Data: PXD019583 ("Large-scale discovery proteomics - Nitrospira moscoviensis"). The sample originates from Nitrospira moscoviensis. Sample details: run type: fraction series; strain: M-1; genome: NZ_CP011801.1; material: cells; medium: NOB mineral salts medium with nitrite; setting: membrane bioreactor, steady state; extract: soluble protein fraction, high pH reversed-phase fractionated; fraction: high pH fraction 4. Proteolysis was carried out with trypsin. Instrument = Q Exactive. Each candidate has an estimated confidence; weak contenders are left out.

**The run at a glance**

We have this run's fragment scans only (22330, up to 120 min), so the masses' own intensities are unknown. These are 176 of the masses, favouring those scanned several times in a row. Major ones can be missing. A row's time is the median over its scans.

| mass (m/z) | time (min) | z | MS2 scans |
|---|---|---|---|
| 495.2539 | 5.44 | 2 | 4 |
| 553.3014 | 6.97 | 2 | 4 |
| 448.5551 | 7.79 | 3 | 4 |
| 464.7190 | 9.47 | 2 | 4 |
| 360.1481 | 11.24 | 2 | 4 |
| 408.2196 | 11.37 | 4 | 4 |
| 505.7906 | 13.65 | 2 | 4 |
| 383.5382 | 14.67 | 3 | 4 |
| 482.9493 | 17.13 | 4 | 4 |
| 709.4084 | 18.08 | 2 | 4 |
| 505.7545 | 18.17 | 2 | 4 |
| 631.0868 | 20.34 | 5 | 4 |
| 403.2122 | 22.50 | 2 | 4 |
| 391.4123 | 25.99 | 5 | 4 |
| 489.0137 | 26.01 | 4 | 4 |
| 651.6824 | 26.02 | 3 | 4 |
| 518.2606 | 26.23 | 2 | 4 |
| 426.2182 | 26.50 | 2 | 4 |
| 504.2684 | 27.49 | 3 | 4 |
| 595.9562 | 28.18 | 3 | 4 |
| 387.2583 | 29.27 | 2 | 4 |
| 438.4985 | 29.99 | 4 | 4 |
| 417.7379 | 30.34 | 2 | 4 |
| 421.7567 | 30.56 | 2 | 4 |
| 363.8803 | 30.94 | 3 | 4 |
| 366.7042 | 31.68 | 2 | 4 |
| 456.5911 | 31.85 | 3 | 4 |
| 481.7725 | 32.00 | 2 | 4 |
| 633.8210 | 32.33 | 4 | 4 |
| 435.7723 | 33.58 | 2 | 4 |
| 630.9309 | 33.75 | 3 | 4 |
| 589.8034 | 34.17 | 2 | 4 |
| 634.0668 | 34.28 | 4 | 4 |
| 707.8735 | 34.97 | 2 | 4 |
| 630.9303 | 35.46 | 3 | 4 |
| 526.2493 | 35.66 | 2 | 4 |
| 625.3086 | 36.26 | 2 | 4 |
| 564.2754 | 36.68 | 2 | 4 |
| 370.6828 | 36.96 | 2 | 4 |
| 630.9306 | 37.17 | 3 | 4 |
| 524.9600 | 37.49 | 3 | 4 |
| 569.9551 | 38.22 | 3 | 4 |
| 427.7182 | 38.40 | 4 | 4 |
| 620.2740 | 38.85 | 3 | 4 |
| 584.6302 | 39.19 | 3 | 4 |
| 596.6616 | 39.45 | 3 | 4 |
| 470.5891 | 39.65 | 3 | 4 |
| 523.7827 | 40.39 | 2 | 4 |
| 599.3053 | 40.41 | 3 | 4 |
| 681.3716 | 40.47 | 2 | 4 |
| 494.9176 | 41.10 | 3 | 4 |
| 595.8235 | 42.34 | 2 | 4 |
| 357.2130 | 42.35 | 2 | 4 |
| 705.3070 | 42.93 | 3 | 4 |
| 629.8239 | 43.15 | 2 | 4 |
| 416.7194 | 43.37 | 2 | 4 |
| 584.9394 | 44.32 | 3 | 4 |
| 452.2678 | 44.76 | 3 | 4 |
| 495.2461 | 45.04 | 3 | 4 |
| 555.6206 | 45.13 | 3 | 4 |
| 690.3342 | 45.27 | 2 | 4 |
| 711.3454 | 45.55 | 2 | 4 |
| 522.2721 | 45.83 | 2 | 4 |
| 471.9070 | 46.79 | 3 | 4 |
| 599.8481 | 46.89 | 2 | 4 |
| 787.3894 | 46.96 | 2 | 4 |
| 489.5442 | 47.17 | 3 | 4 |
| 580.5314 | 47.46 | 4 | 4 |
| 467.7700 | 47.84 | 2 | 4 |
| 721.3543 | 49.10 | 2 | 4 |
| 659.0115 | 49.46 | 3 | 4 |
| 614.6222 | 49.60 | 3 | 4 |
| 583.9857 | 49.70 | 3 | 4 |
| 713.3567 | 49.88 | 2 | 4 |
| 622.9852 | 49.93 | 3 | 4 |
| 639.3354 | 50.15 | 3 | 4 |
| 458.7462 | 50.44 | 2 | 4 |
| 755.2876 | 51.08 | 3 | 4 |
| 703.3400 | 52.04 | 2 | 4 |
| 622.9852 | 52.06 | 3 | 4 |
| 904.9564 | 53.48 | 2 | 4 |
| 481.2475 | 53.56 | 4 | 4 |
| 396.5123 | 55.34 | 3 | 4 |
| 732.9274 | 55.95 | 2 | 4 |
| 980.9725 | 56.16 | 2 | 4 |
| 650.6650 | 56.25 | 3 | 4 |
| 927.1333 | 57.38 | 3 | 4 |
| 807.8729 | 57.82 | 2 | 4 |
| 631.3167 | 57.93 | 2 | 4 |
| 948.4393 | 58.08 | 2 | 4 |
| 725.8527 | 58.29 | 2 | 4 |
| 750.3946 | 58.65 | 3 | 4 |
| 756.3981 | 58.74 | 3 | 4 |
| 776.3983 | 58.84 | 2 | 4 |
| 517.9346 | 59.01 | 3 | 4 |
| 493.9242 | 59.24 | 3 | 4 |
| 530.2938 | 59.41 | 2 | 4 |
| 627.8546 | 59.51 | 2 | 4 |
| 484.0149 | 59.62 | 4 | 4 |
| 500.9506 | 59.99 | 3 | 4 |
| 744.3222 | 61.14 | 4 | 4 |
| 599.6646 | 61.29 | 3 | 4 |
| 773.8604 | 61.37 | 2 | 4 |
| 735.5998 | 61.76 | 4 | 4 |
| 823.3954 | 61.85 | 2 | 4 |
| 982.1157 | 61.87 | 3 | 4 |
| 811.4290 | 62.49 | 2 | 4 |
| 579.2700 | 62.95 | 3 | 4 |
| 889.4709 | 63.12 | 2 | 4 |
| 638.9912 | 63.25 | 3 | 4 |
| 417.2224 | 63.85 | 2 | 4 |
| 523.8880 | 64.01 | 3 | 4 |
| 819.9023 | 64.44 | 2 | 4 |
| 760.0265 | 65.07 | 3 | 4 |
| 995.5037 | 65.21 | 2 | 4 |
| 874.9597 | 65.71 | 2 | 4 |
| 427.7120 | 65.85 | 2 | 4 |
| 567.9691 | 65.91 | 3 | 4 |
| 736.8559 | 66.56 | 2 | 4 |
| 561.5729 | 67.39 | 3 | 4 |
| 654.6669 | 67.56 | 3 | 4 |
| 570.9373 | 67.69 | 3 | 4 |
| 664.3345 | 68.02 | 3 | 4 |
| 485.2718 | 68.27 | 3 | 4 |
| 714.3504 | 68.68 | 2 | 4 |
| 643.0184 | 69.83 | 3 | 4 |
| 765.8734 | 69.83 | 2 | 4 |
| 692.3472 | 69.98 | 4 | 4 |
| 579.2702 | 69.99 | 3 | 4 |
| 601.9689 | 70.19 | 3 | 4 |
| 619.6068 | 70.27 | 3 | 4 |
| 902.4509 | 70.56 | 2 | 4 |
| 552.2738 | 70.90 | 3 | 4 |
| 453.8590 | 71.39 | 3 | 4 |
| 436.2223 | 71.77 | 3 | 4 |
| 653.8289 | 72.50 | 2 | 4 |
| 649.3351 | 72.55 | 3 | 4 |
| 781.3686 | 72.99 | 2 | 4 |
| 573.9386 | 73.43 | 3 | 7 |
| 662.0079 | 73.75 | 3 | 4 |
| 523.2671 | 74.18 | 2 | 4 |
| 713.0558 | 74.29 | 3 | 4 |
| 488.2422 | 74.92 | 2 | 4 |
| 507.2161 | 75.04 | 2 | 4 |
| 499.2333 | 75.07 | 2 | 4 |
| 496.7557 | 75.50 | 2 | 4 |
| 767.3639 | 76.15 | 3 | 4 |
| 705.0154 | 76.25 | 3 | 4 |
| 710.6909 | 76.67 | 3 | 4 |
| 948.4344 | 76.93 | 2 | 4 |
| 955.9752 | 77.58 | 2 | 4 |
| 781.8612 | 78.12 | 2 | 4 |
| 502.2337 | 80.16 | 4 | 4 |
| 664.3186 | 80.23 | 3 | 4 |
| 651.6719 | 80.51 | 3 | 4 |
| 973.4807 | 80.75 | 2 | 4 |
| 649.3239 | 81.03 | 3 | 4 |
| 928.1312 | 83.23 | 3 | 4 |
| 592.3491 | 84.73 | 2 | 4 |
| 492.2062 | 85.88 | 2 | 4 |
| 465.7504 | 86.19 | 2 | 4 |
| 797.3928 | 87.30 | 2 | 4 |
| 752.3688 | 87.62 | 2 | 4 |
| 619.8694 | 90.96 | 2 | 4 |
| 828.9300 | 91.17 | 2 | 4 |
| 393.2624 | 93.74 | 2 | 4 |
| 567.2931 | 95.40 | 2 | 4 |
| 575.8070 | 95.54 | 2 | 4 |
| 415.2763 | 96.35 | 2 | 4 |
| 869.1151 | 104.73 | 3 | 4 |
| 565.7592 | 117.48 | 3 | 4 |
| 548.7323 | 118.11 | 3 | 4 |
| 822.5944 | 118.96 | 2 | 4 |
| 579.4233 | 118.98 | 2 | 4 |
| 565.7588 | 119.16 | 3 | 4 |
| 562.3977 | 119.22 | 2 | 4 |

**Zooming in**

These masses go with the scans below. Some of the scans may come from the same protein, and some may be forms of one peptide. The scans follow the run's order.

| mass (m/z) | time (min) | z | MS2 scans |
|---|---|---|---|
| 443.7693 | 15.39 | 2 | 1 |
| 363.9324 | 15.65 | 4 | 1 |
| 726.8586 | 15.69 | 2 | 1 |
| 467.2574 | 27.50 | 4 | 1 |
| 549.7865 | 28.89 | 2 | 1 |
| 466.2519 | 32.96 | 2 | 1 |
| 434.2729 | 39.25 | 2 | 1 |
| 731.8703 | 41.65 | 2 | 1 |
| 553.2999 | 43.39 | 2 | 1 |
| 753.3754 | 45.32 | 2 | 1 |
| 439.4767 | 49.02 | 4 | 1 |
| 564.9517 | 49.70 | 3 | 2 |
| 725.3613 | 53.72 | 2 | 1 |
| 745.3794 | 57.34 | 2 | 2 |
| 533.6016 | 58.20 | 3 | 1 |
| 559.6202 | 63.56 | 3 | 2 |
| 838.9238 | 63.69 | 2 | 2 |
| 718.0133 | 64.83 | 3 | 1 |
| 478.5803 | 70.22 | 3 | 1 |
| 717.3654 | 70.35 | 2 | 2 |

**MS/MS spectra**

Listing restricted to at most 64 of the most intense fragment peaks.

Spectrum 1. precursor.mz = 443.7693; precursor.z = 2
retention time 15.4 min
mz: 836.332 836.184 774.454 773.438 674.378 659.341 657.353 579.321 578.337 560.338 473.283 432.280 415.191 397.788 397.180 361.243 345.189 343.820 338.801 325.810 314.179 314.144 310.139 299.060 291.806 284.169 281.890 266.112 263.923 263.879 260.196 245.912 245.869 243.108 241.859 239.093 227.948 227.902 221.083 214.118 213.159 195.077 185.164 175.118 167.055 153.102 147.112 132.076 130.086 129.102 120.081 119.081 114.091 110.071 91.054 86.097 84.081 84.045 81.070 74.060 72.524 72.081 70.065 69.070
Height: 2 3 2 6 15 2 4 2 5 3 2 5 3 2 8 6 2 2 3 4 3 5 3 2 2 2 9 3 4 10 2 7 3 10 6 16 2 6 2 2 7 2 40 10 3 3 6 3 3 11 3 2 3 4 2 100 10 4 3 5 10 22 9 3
Explained peaks:
72.08 → imm V
74.06 → imm T
84.05 → imm Q-NH3
84.08 → imm K-NH3
86.10 → imm L/I
129.10 → y1-H2O
130.09 → y1-NH3
147.11 → y1
185.16 → a2
213.16 → b2
214.12 → internal-VN
243.11 → internal-NQ
260.20 → y2
314.14 → internal-NQA
361.24 → y3
415.19 → internal-NQAT
432.28 → y4
560.34 → y5
657.35 → y6-NH3
674.38 → y6
Interpretation: IVNQATLK (prob. 99%)

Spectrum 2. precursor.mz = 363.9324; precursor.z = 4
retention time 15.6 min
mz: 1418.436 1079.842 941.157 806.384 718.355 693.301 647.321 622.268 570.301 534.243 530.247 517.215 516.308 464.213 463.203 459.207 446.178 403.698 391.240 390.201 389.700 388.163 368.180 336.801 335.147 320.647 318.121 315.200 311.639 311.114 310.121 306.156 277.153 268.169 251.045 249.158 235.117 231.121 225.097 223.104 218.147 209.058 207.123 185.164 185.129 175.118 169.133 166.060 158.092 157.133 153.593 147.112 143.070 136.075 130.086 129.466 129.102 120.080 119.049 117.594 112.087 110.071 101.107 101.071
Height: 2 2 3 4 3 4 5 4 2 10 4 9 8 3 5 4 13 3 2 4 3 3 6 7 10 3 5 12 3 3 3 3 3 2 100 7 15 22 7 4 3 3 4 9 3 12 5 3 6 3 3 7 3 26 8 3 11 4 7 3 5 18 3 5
Explained peaks:
101.07 → imm Q
110.07 → imm H
112.09 → imm R-NH3
136.08 → imm Y
158.09 → y1-NH3
175.12 → y1
249.16 → a2
277.15 → b2
306.16 → internal-PHA
318.12 → y2-NH3
335.15 → y2
368.18 → b6^2
403.70 → b7^2
446.18 → y3-NH3
459.21 → internal-SHPH
463.20 → y3
517.22 → y4-NH3
534.24 → y4
647.32 → y5
718.36 → y6
806.38 → b7
Interpretation: IYSHPHAIAQC[+57.0215]R (prob. 99%)

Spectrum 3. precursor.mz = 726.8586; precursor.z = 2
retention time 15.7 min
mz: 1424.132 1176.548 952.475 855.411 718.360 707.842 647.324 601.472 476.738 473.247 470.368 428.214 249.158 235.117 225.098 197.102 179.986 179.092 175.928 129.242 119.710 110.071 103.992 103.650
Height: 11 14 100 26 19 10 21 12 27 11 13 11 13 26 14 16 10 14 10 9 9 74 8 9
Explained peaks:
110.07 → imm H
197.10 → internal-SH-CO
225.10 → internal-SH
235.12 → internal-HP
249.16 → a2
428.21 → y7^2
476.74 → y8^2
647.32 → y5
718.36 → y6
855.41 → y7
952.48 → y8
1176.55 → y10
Interpretation: IYSHPHAIAQC[+57.0215]R (prob. 90%)

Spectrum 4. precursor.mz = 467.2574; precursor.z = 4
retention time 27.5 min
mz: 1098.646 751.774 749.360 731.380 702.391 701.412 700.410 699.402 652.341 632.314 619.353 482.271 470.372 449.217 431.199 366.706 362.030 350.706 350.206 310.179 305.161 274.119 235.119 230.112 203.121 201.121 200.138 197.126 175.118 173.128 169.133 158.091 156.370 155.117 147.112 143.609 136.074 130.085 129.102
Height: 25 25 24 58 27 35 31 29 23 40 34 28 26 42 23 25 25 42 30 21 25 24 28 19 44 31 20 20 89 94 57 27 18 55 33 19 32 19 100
Explained peaks: no ion series assigned
Interpretation: none found

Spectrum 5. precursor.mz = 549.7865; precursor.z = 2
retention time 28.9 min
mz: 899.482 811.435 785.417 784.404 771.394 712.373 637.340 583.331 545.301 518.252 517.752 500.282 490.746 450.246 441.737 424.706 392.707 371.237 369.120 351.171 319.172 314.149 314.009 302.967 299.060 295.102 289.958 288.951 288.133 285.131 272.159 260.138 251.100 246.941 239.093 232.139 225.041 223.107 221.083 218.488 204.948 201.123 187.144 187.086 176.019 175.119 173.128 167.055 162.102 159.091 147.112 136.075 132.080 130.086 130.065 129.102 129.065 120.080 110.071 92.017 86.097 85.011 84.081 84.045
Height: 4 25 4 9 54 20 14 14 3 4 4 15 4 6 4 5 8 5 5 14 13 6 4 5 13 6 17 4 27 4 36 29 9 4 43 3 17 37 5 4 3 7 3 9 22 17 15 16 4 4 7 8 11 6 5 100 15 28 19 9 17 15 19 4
Explained peaks:
84.05 → imm E-H2O
86.10 → imm L/I
110.07 → imm H
159.09 → imm W
175.12 → y1
260.14 → a2
288.13 → b2
371.24 → y3-H2O
490.75 → y8-NH3^2
583.33 → y5
712.37 → y6
811.44 → y7
Interpretation: TWVEGHLTR (prob. 99%)

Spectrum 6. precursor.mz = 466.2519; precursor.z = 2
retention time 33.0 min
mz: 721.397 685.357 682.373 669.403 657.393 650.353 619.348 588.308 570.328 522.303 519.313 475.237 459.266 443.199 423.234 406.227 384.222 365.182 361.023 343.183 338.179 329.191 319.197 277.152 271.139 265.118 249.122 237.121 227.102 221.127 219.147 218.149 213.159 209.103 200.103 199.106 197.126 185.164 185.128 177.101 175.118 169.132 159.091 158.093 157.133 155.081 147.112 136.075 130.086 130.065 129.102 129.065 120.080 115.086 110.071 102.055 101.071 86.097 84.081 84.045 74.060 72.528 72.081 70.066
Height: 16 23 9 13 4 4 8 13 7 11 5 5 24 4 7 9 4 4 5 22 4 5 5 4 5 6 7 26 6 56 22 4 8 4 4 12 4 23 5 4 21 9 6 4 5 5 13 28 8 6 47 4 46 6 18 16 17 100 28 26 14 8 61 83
Explained peaks:
70.07 → imm P
72.08 → imm V
84.05 → imm E-H2O
102.06 → imm E
120.08 → imm F
158.09 → y1-NH3
175.12 → y1
219.15 → a2
343.18 → y7^2
459.27 → y5
588.31 → y6
685.36 → y7
Interpretation: VFPEGVGAR (prob. 99%)

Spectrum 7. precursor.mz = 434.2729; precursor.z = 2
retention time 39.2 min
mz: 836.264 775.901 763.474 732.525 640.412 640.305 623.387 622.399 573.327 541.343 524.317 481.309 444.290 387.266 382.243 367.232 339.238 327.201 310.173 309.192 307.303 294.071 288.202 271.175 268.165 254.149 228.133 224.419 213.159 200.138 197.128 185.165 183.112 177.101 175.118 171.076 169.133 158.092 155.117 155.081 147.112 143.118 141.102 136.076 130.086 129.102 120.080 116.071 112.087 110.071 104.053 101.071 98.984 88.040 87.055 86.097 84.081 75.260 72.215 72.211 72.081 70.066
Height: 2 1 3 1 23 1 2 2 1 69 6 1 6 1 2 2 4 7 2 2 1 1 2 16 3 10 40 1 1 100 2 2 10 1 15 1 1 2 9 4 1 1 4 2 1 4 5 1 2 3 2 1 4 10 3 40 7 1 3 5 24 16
Explained peaks:
70.07 → imm P
72.08 → imm V
86.10 → imm L/I
87.06 → a1
112.09 → imm R-NH3
155.08 → internal-PG
158.09 → y1-NH3
169.13 → internal-VP-CO
175.12 → y1
185.17 → internal-IV-CO
197.13 → internal-VP
200.14 → a2
213.16 → internal-IV
228.13 → b2
254.15 → internal-VPG
271.18 → y5^2
288.20 → y2
309.19 → b3-H2O
310.17 → b3-NH3
327.20 → b3
367.23 → internal-IVPG
387.27 → y3
444.29 → y4
524.32 → y5-NH3
541.34 → y5
623.39 → y6-NH3
640.41 → y6
Interpretation: NIVPGVIR (prob. 99%)

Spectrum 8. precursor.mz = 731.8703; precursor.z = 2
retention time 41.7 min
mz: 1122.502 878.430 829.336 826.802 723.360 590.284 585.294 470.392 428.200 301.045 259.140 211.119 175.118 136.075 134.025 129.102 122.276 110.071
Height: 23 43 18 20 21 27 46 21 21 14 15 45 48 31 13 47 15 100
Explained peaks:
175.12 → y1
211.12 → b2-NH3
259.14 → y2-NH3
585.29 → b5
723.36 → parent-NH3^2
878.43 → y7
1122.50 → y9
Interpretation: ARIEDNLNNFTR (prob. 90%)

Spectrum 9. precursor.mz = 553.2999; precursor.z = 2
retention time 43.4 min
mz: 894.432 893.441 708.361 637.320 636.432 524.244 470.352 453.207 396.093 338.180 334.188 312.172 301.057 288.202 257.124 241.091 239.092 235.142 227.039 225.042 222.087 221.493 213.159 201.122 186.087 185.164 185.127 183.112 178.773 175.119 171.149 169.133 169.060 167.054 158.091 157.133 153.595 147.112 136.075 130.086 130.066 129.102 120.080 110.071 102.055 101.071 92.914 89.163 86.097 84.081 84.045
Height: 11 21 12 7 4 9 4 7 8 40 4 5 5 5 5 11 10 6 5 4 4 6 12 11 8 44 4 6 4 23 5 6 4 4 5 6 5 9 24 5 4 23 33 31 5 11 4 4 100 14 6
Explained peaks:
84.05 → imm Q-NH3
86.10 → imm L/I
101.07 → imm Q
136.08 → imm Y
157.13 → internal-AI-CO
158.09 → y1-NH3
175.12 → y1
185.13 → internal-AI
185.16 → a2
186.09 → internal-GQ
213.16 → b2
257.12 → internal-GQA
338.18 → y2
453.21 → y3
524.24 → y4
637.32 → y5
708.36 → y6
893.44 → y8
Interpretation: LVGQAIADYR (prob. 99%)

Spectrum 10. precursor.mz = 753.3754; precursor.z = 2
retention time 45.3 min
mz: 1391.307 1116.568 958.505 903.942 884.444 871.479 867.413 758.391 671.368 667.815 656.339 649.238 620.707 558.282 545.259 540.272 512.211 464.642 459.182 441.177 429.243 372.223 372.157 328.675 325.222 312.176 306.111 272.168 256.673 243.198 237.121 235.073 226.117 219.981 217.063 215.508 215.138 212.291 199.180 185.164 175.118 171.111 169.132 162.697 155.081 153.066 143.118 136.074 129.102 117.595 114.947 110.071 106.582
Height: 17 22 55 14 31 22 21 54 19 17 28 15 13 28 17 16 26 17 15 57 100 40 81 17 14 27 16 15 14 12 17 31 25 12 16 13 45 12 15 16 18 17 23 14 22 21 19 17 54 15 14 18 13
Explained peaks:
129.10 → y1-H2O
215.14 → a2
372.16 → b3-H2O
372.22 → y3
429.24 → y4
459.18 → b4-H2O
540.27 → y5-H2O
558.28 → y5
671.37 → y6
758.39 → y7
871.48 → y8
958.51 → y9
1116.57 → y11
Interpretation: EIM[+15.9949]SASLSLEGPQK (prob. 99%)

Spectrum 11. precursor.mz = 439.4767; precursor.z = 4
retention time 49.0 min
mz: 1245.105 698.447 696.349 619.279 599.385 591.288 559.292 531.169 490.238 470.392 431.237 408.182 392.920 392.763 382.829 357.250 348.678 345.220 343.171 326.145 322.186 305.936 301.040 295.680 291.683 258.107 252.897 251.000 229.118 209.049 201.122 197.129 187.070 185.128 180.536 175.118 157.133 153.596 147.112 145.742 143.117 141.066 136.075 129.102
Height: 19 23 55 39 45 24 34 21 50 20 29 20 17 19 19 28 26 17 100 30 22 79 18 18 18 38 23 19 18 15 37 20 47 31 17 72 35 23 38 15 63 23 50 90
Explained peaks:
175.12 → y1
326.15 → b3-NH3
343.17 → b3
348.68 → y6^2
431.24 → y4
490.24 → b4
559.29 → y5
591.29 → a5
619.28 → b5
696.35 → y6
Interpretation: RADFELDLVHQANAR (prob. 99%)

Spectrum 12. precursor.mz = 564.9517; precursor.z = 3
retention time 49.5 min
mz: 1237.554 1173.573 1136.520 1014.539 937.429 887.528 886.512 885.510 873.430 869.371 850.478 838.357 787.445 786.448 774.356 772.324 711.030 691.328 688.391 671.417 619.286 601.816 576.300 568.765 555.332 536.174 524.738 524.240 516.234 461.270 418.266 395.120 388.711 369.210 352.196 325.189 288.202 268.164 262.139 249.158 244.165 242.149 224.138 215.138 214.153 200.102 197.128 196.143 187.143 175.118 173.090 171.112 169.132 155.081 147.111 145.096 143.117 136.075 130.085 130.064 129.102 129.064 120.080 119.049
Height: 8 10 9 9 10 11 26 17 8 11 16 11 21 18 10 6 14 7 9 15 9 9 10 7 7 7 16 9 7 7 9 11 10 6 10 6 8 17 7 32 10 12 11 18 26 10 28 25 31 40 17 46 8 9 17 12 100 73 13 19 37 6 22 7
Explained peaks:
129.10 → y1-H2O
130.09 → y1-NH3
143.12 → a2
147.11 → y1
171.11 → b2
214.15 → a3
224.14 → b3-H2O
242.15 → b3
262.14 → y2
325.19 → b4-H2O
461.27 → y4
524.24 → y9-H2O^2
524.74 → y9-NH3^2
568.77 → y10^2
576.30 → y5
619.29 → y11^2
691.33 → y6
774.36 → y7-CH4SO
838.36 → y7
873.43 → y8-CH4SO
937.43 → y8
1136.52 → y10
1173.57 → y11-CH4SO
1237.55 → y11
Interpretation: GLATITAQVM[+15.9949]DDAKDK (prob. 99%)

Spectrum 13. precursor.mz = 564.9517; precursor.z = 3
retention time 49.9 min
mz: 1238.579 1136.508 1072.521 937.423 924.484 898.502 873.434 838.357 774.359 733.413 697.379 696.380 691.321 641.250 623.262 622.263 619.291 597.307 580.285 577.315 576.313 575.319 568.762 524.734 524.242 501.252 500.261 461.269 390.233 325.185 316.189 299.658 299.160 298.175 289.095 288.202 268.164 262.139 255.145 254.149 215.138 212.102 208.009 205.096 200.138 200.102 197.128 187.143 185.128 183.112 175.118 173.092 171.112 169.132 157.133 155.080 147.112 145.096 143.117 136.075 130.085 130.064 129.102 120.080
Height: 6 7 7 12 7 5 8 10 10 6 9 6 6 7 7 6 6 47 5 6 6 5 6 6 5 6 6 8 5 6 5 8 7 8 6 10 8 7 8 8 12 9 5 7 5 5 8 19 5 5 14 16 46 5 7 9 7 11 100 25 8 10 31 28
Same precursor as scan 12 and at about the same time. The peaks in common include scan 12's y1, y2, y4, y6, y7, y8, y10^2 and y11^2.
Explained peaks:
129.10 → y1-H2O
130.09 → y1-NH3
143.12 → a2
147.11 → y1
171.11 → b2
262.14 → y2
325.19 → b4-H2O
390.23 → y3
461.27 → y4
524.24 → y9-H2O^2
524.73 → y9-NH3^2
568.76 → y10^2
619.29 → y11^2
691.32 → y6
774.36 → y7-CH4SO
838.36 → y7
937.42 → y8
1072.52 → y10-CH4SO
Interpretation: GLATITAQVM[+15.9949]DDAKDK (prob. 99%)

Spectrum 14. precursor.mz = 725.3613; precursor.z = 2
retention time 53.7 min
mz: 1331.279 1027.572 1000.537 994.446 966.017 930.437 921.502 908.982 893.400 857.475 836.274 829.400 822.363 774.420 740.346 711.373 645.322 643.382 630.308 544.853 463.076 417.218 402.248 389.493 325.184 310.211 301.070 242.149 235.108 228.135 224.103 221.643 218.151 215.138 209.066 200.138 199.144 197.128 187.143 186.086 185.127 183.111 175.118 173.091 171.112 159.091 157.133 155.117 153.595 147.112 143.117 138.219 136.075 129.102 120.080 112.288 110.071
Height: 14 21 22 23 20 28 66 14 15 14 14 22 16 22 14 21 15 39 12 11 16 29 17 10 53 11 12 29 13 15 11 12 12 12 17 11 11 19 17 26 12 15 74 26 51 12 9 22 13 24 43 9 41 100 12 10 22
Relative to scan 12, the neutral mass is about 243.13 Da lighter. Shared peaks include that scan's b2, b3 and y1. Moved by the same mass: scan 12's y4 to 218.15 (y2 here), y10 to 893.40 (y8 here), y11 to 994.45 (y9 here).
Explained peaks:
129.10 → y1-H2O
143.12 → a2
147.11 → y1
171.11 → b2
200.14 → y2-H2O
218.15 → y2
242.15 → b3
325.18 → b4-H2O
630.31 → y6-CH4SO
822.36 → y7
829.40 → y8-CH4SO
893.40 → y8
994.45 → y9
Interpretation: GLATITAQVM[+15.9949]DDAK (prob. 99%)

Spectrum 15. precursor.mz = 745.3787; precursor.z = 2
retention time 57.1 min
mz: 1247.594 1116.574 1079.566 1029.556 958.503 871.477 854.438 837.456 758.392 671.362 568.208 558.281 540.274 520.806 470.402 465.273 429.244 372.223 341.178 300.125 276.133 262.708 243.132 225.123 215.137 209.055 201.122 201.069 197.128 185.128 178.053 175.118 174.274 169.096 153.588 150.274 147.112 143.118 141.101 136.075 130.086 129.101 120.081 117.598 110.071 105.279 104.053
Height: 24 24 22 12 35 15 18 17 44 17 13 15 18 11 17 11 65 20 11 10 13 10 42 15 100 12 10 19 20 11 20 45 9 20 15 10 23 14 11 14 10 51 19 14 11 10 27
Relative to scan 10, the neutral mass is about 15.99 Da lighter. Recurring here: that scan's y3, y4, y5, y6, y7, y8, y9 and y11.
Explained peaks:
104.05 → imm M
129.10 → y1-H2O
130.09 → y1-NH3
147.11 → y1
201.12 → internal-SL
215.14 → a2
225.12 → b2-H2O
243.13 → b2
372.22 → y3
429.24 → y4
540.27 → y5-H2O
558.28 → y5
671.36 → y6
758.39 → y7
854.44 → y8-NH3
871.48 → y8
958.50 → y9
1029.56 → y10
1116.57 → y11
1247.59 → y12
Interpretation: EIMSASLSLEGPQK (prob. 99%)

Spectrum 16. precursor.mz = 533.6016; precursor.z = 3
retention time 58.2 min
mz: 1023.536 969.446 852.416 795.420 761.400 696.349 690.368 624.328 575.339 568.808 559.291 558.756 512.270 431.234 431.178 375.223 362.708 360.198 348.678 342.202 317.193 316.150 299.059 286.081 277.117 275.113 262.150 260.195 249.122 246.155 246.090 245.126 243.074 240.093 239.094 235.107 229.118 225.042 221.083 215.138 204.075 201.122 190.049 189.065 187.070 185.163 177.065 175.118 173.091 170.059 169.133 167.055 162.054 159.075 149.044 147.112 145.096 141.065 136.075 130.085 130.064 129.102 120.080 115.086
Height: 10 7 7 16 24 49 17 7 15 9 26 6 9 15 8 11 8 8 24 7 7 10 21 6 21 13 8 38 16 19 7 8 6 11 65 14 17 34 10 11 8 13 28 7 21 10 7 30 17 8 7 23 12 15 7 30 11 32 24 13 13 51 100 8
Compared with scan 11, this peptide measures about 156.09 Da lighter. The peaks in common include that scan's y1, y4, y5, y6 and y6^2. Shifted by that mass: that scan's b3 to 187.07 (b2 here).
Explained peaks:
120.08 → imm F
159.08 → a2
175.12 → y1
187.07 → b2
246.16 → y2
342.20 → internal-LDL
348.68 → y6^2
360.20 → y3
431.23 → y4
512.27 → y9^2
559.29 → y5
568.81 → y10^2
624.33 → y11-H2O^2
696.35 → y6
795.42 → y7
1023.54 → y9
Interpretation: ADFELDLVHQANAR (prob. 99%)

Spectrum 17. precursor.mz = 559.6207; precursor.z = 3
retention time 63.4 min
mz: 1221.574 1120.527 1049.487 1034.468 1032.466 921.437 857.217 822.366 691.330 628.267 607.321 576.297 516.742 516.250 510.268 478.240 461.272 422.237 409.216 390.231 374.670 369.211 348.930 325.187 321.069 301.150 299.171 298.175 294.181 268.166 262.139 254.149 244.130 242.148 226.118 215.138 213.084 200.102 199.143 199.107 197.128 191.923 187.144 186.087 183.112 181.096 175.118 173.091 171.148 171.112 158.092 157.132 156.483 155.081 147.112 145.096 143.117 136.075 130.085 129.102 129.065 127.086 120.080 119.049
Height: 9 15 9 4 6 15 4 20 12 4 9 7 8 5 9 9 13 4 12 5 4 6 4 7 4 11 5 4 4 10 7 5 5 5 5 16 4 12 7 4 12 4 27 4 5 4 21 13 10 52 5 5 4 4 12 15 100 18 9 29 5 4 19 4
Against scan 12, the neutral mass is about 15.99 Da lighter. Recurring here: that scan's b2, b3, y1, y2, y4, y5 and y6. Shifted by that mass: that scan's y7 to 822.37, y8 to 921.44, y10 to 1120.53, y11 to 1221.57.
Explained peaks:
129.10 → y1-H2O
130.09 → y1-NH3
143.12 → a2
145.10 → internal-AT-CO
147.11 → y1
155.08 → internal-AT-H2O
171.11 → b2
173.09 → internal-AT
187.14 → internal-TI-CO
197.13 → internal-TI-H2O
200.10 → internal-AQ
215.14 → internal-TI
242.15 → b3
244.13 → y2-H2O
262.14 → y2
299.17 → internal-AQV
301.15 → internal-TAQ
325.19 → b4-H2O
390.23 → y3
461.27 → y4
516.25 → y9-H2O^2
516.74 → y9-NH3^2
576.30 → y5
691.33 → y6
822.37 → y7
921.44 → y8
1032.47 → y9-NH3
1049.49 → y9
1120.53 → y10
1221.57 → y11
Interpretation: GLATITAQVMDDAKDK (prob. 99%)

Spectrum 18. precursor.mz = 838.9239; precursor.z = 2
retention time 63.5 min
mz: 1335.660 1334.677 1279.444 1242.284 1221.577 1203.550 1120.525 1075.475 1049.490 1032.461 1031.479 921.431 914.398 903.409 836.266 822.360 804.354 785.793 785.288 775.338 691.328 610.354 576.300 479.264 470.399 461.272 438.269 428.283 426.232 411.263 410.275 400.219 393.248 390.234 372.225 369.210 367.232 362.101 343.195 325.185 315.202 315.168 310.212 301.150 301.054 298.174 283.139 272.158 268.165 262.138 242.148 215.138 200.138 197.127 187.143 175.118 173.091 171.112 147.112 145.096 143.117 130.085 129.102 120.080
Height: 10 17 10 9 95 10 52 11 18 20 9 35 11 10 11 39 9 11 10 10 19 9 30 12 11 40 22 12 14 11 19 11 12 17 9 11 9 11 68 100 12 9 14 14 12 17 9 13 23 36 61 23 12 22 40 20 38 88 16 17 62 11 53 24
The same neutral mass as scan 17, in a different charge state and at about the same time. Shared peaks include scan 17's y4, y5, y6, y7, y8, y9, y10 and y11.
Explained peaks:
129.10 → y1-H2O
130.09 → y1-NH3
143.12 → a2
145.10 → internal-AT-CO
147.11 → y1
171.11 → b2
173.09 → internal-AT
187.14 → internal-TI-CO
197.13 → internal-TI-H2O
200.14 → internal-AK
215.14 → internal-TI
242.15 → b3
262.14 → y2
283.14 → internal-TAQ-H2O
301.15 → internal-TAQ
315.17 → internal-DAK
315.20 → a4
325.19 → b4-H2O
343.20 → b4
362.10 → internal-MDD
372.23 → y3-H2O
390.23 → y3
400.22 → internal-TAQV
438.27 → b5-H2O
461.27 → y4
576.30 → y5
610.35 → b7-H2O
691.33 → y6
804.35 → y7-H2O
822.36 → y7
903.41 → y8-H2O
921.43 → y8
1031.48 → y9-H2O
1032.46 → y9-NH3
1049.49 → y9
1120.53 → y10
1203.55 → y11-H2O
1221.58 → y11
1334.68 → y12
Interpretation: GLATITAQVMDDAKDK (prob. 99%)

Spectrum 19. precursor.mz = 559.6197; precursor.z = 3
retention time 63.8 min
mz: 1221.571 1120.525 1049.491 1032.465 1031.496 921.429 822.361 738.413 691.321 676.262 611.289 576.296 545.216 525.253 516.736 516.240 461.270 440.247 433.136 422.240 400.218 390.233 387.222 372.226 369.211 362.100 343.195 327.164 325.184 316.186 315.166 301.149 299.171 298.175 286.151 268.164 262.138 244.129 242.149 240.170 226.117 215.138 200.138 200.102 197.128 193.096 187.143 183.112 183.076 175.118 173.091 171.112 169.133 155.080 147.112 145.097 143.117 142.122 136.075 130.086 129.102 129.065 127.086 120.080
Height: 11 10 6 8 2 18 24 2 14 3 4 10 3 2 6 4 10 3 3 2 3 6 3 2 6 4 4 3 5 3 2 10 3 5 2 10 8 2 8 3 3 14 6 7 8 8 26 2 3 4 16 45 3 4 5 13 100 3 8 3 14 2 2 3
Same precursor as scan 17 and at about the same time. The peaks in common include that scan's y4, y5, y6, y7, y8, y9, y10 and y11.
Explained peaks:
129.10 → y1-H2O
130.09 → y1-NH3
143.12 → a2
145.10 → internal-AT-CO
147.11 → y1
155.08 → internal-AT-H2O
171.11 → b2
173.09 → internal-AT
187.14 → internal-TI-CO
197.13 → internal-TI-H2O
200.10 → internal-AQ
200.14 → internal-AK
215.14 → internal-TI
242.15 → b3
244.13 → y2-H2O
262.14 → y2
298.18 → internal-TIT-H2O
299.17 → internal-AQV
301.15 → internal-TAQ
315.17 → internal-DAK
316.19 → internal-TIT
325.18 → b4-H2O
343.20 → b4
362.10 → internal-MDD
372.23 → y3-H2O
387.22 → internal-ATIT
390.23 → y3
400.22 → internal-TAQV
433.14 → internal-MDDA
461.27 → y4
516.24 → y9-H2O^2
516.74 → y9-NH3^2
525.25 → y9^2
576.30 → y5
611.29 → y11^2
691.32 → y6
738.41 → b8-H2O
822.36 → y7
921.43 → y8
1032.47 → y9-NH3
1049.49 → y9
1120.53 → y10
1221.57 → y11
Interpretation: GLATITAQVMDDAKDK (prob. 99%)

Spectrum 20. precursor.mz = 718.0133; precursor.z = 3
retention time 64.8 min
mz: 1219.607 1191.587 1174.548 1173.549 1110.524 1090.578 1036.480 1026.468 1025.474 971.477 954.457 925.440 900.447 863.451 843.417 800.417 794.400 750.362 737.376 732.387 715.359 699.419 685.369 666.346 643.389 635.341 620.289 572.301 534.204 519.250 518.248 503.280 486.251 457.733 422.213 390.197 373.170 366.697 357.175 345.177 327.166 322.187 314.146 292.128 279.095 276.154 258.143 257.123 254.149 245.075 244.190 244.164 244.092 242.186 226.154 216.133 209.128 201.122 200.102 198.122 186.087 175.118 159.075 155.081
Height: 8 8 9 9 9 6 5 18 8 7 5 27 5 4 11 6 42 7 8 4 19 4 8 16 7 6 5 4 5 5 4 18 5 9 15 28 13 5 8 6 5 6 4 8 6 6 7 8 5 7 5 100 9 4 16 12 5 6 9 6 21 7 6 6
Explained peaks:
159.08 → b2
186.09 → internal-GQ
200.10 → internal-AQ
242.19 → internal-LK
244.09 → internal-NE
244.16 → a3
245.08 → internal-DE
254.15 → b3-H2O
257.12 → internal-QAG
258.14 → b5^2
276.15 → y2
292.13 → internal-GAY
314.15 → internal-GAGQ
357.18 → internal-LNE
373.17 → y3-NH3
390.20 → y3
422.21 → b8^2
457.73 → b9^2
486.25 → internal-LKDE
503.28 → y4
518.25 → y9-H2O^2
666.35 → y5
715.36 → b7
737.38 → y6
794.40 → y7
843.42 → b8
925.44 → y8
954.46 → b10-NH3
971.48 → b10
1036.48 → y9-NH3
1110.52 → y10
Interpretation: GTLKDEAQAGAGQMGAYLNEK (prob. 99%)
Likely interfering peptide: SKENLLDYLDPK [z=2] - b2 216.13, b3 345.18, b5 572.30, y5 635.34, y6 750.36, b7 800.42, y7 863.45, y9 1090.58, b10 1191.59

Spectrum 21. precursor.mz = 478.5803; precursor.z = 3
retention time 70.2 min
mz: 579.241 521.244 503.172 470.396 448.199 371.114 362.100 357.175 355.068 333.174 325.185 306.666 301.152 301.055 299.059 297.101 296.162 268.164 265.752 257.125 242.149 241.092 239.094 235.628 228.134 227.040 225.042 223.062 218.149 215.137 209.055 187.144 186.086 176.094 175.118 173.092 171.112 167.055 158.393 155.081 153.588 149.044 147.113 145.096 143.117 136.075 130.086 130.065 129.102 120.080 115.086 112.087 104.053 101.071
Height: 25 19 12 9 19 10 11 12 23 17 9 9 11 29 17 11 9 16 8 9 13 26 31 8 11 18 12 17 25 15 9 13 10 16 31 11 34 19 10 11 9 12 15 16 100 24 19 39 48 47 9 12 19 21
Relative to scan 14, this peptide measures about 15.99 Da lighter. The peaks in common include scan 14's b2, b3, y1 and y2.
Explained peaks:
101.07 → imm Q
104.05 → imm M
129.10 → y1-H2O
130.09 → y1-NH3
143.12 → a2
147.11 → y1
171.11 → b2
218.15 → y2
242.15 → b3
301.15 → internal-TAQ
325.19 → b4-H2O
333.17 → y3
362.10 → internal-MDD
448.20 → y4
579.24 → y5
Interpretation: GLATITAQVMDDAK (prob. 99%)

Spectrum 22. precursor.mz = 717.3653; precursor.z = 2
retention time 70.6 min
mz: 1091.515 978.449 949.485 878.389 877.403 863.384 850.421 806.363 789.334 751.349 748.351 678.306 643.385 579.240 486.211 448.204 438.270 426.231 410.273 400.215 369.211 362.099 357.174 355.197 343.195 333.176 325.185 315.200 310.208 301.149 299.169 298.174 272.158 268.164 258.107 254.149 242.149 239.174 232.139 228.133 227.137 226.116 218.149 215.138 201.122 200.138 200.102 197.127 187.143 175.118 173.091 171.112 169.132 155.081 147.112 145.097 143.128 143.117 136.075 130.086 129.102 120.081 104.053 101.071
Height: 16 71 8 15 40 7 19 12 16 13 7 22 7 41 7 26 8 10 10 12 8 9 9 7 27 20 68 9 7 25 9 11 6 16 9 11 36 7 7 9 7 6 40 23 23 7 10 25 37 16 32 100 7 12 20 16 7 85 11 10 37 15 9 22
Same neutral mass as scan 21, in a different charge state and at about the same time. Recurring here: that scan's b2, b3, y1, y2, y3, y4 and y5.
Explained peaks:
101.07 → imm Q
104.05 → imm M
129.10 → y1-H2O
130.09 → y1-NH3
143.12 → a2
145.10 → internal-AT-CO
147.11 → y1
155.08 → internal-AT-H2O
171.11 → b2
173.09 → internal-AT
187.14 → internal-TI-CO
197.13 → internal-TI-H2O
200.10 → internal-AQ
200.14 → y2-H2O
201.12 → y2-NH3
215.14 → internal-TI
218.15 → y2
228.13 → internal-QV
242.15 → b3
299.17 → internal-AQV
301.15 → internal-TAQ
315.20 → a4
325.19 → b4-H2O
333.18 → y3
343.20 → b4
362.10 → internal-MDD
400.22 → internal-TAQV
438.27 → b5-H2O
448.20 → y4
579.24 → y5
678.31 → y6
789.33 → y7-NH3
806.36 → y7
877.40 → y8
978.45 → y9
Interpretation: GLATITAQVMDDAK (prob. 99%)

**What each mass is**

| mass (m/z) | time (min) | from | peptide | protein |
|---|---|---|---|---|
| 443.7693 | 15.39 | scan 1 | IVNQATLK | gamma-glutamyl-gamma-aminobutyrate hydrolase (A0A0K2G6R9) |
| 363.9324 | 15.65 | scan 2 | IYSHPHAIAQC[+57.0215]R | pheA |
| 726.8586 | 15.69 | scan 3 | IYSHPHAIAQC[+57.0215]R | pheA |
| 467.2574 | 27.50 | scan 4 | unlabelled | - |
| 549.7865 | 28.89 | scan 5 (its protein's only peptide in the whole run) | TWVEGHLTR | SGNH hydrolase-type esterase domain-containing protein (A0A0K2GBX5) (rests on one peptide) |
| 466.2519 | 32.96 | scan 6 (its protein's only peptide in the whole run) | VFPEGVGAR | purM (rests on one peptide) |
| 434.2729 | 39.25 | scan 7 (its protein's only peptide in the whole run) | NIVPGVIR | EfeO-type cupredoxin-like domain-containing protein (A0A0K2GH47) (rests on one peptide) |
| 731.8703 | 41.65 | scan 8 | ARIEDNLNNFTR | pheA |
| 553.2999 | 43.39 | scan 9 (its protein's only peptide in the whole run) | LVGQAIADYR | ydaO (rests on one peptide) |
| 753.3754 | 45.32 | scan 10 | EIM[+15.9949]SASLSLEGPQK | pheA |
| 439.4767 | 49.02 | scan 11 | RADFELDLVHQANAR | gamma-glutamyl-gamma-aminobutyrate hydrolase (A0A0K2G6R9) |
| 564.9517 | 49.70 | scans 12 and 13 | GLATITAQVM[+15.9949]DDAKDK | Light-independent protochlorophyllide reductase subunit B-like C-terminal domain-containing protein (A0A0K2G743) |
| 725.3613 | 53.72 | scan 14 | GLATITAQVM[+15.9949]DDAK | Light-independent protochlorophyllide reductase subunit B-like C-terminal domain-containing protein (A0A0K2G743) |
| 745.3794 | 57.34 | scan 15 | EIMSASLSLEGPQK | pheA |
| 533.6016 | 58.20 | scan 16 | ADFELDLVHQANAR | gamma-glutamyl-gamma-aminobutyrate hydrolase (A0A0K2G6R9) |
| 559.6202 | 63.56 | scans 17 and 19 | GLATITAQVMDDAKDK | Light-independent protochlorophyllide reductase subunit B-like C-terminal domain-containing protein (A0A0K2G743) |
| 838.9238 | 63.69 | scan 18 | GLATITAQVMDDAKDK | Light-independent protochlorophyllide reductase subunit B-like C-terminal domain-containing protein (A0A0K2G743) |
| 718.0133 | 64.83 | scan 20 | GTLKDEAQAGAGQMGAYLNEK | Light-independent protochlorophyllide reductase subunit B-like C-terminal domain-containing protein (A0A0K2G743) |
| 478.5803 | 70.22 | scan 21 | GLATITAQVMDDAK | Light-independent protochlorophyllide reductase subunit B-like C-terminal domain-containing protein (A0A0K2G743) |
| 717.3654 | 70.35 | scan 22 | GLATITAQVMDDAK | Light-independent protochlorophyllide reductase subunit B-like C-terminal domain-containing protein (A0A0K2G743) |

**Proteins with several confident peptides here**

- Scans 1, 11 and 16: 3 peptides of gamma-glutamyl-gamma-aminobutyrate hydrolase (NITMOv2_0185, A0A0K2G6R9). These scans cover residues 94-108 and 168-175 of its 246 residues.
- Scans 2, 3, 8, 10 and 15: 3 peptides of Bifunctional chorismate mutase/prephenate dehydratase (pheA, A0A0K2G777). These scans cover residues 78-91, 188-199 and 249-260 of its 358 residues.
- Scans 12, 13, 14, 17, 18, 19, 20, 21 and 22: 3 peptides of Light-independent protochlorophyllide reductase subunit B-like C-terminal domain-containing protein (NITMOv2_0340, A0A0K2G743). These scans cover residues 72-92 and 230-245 of its 250 residues.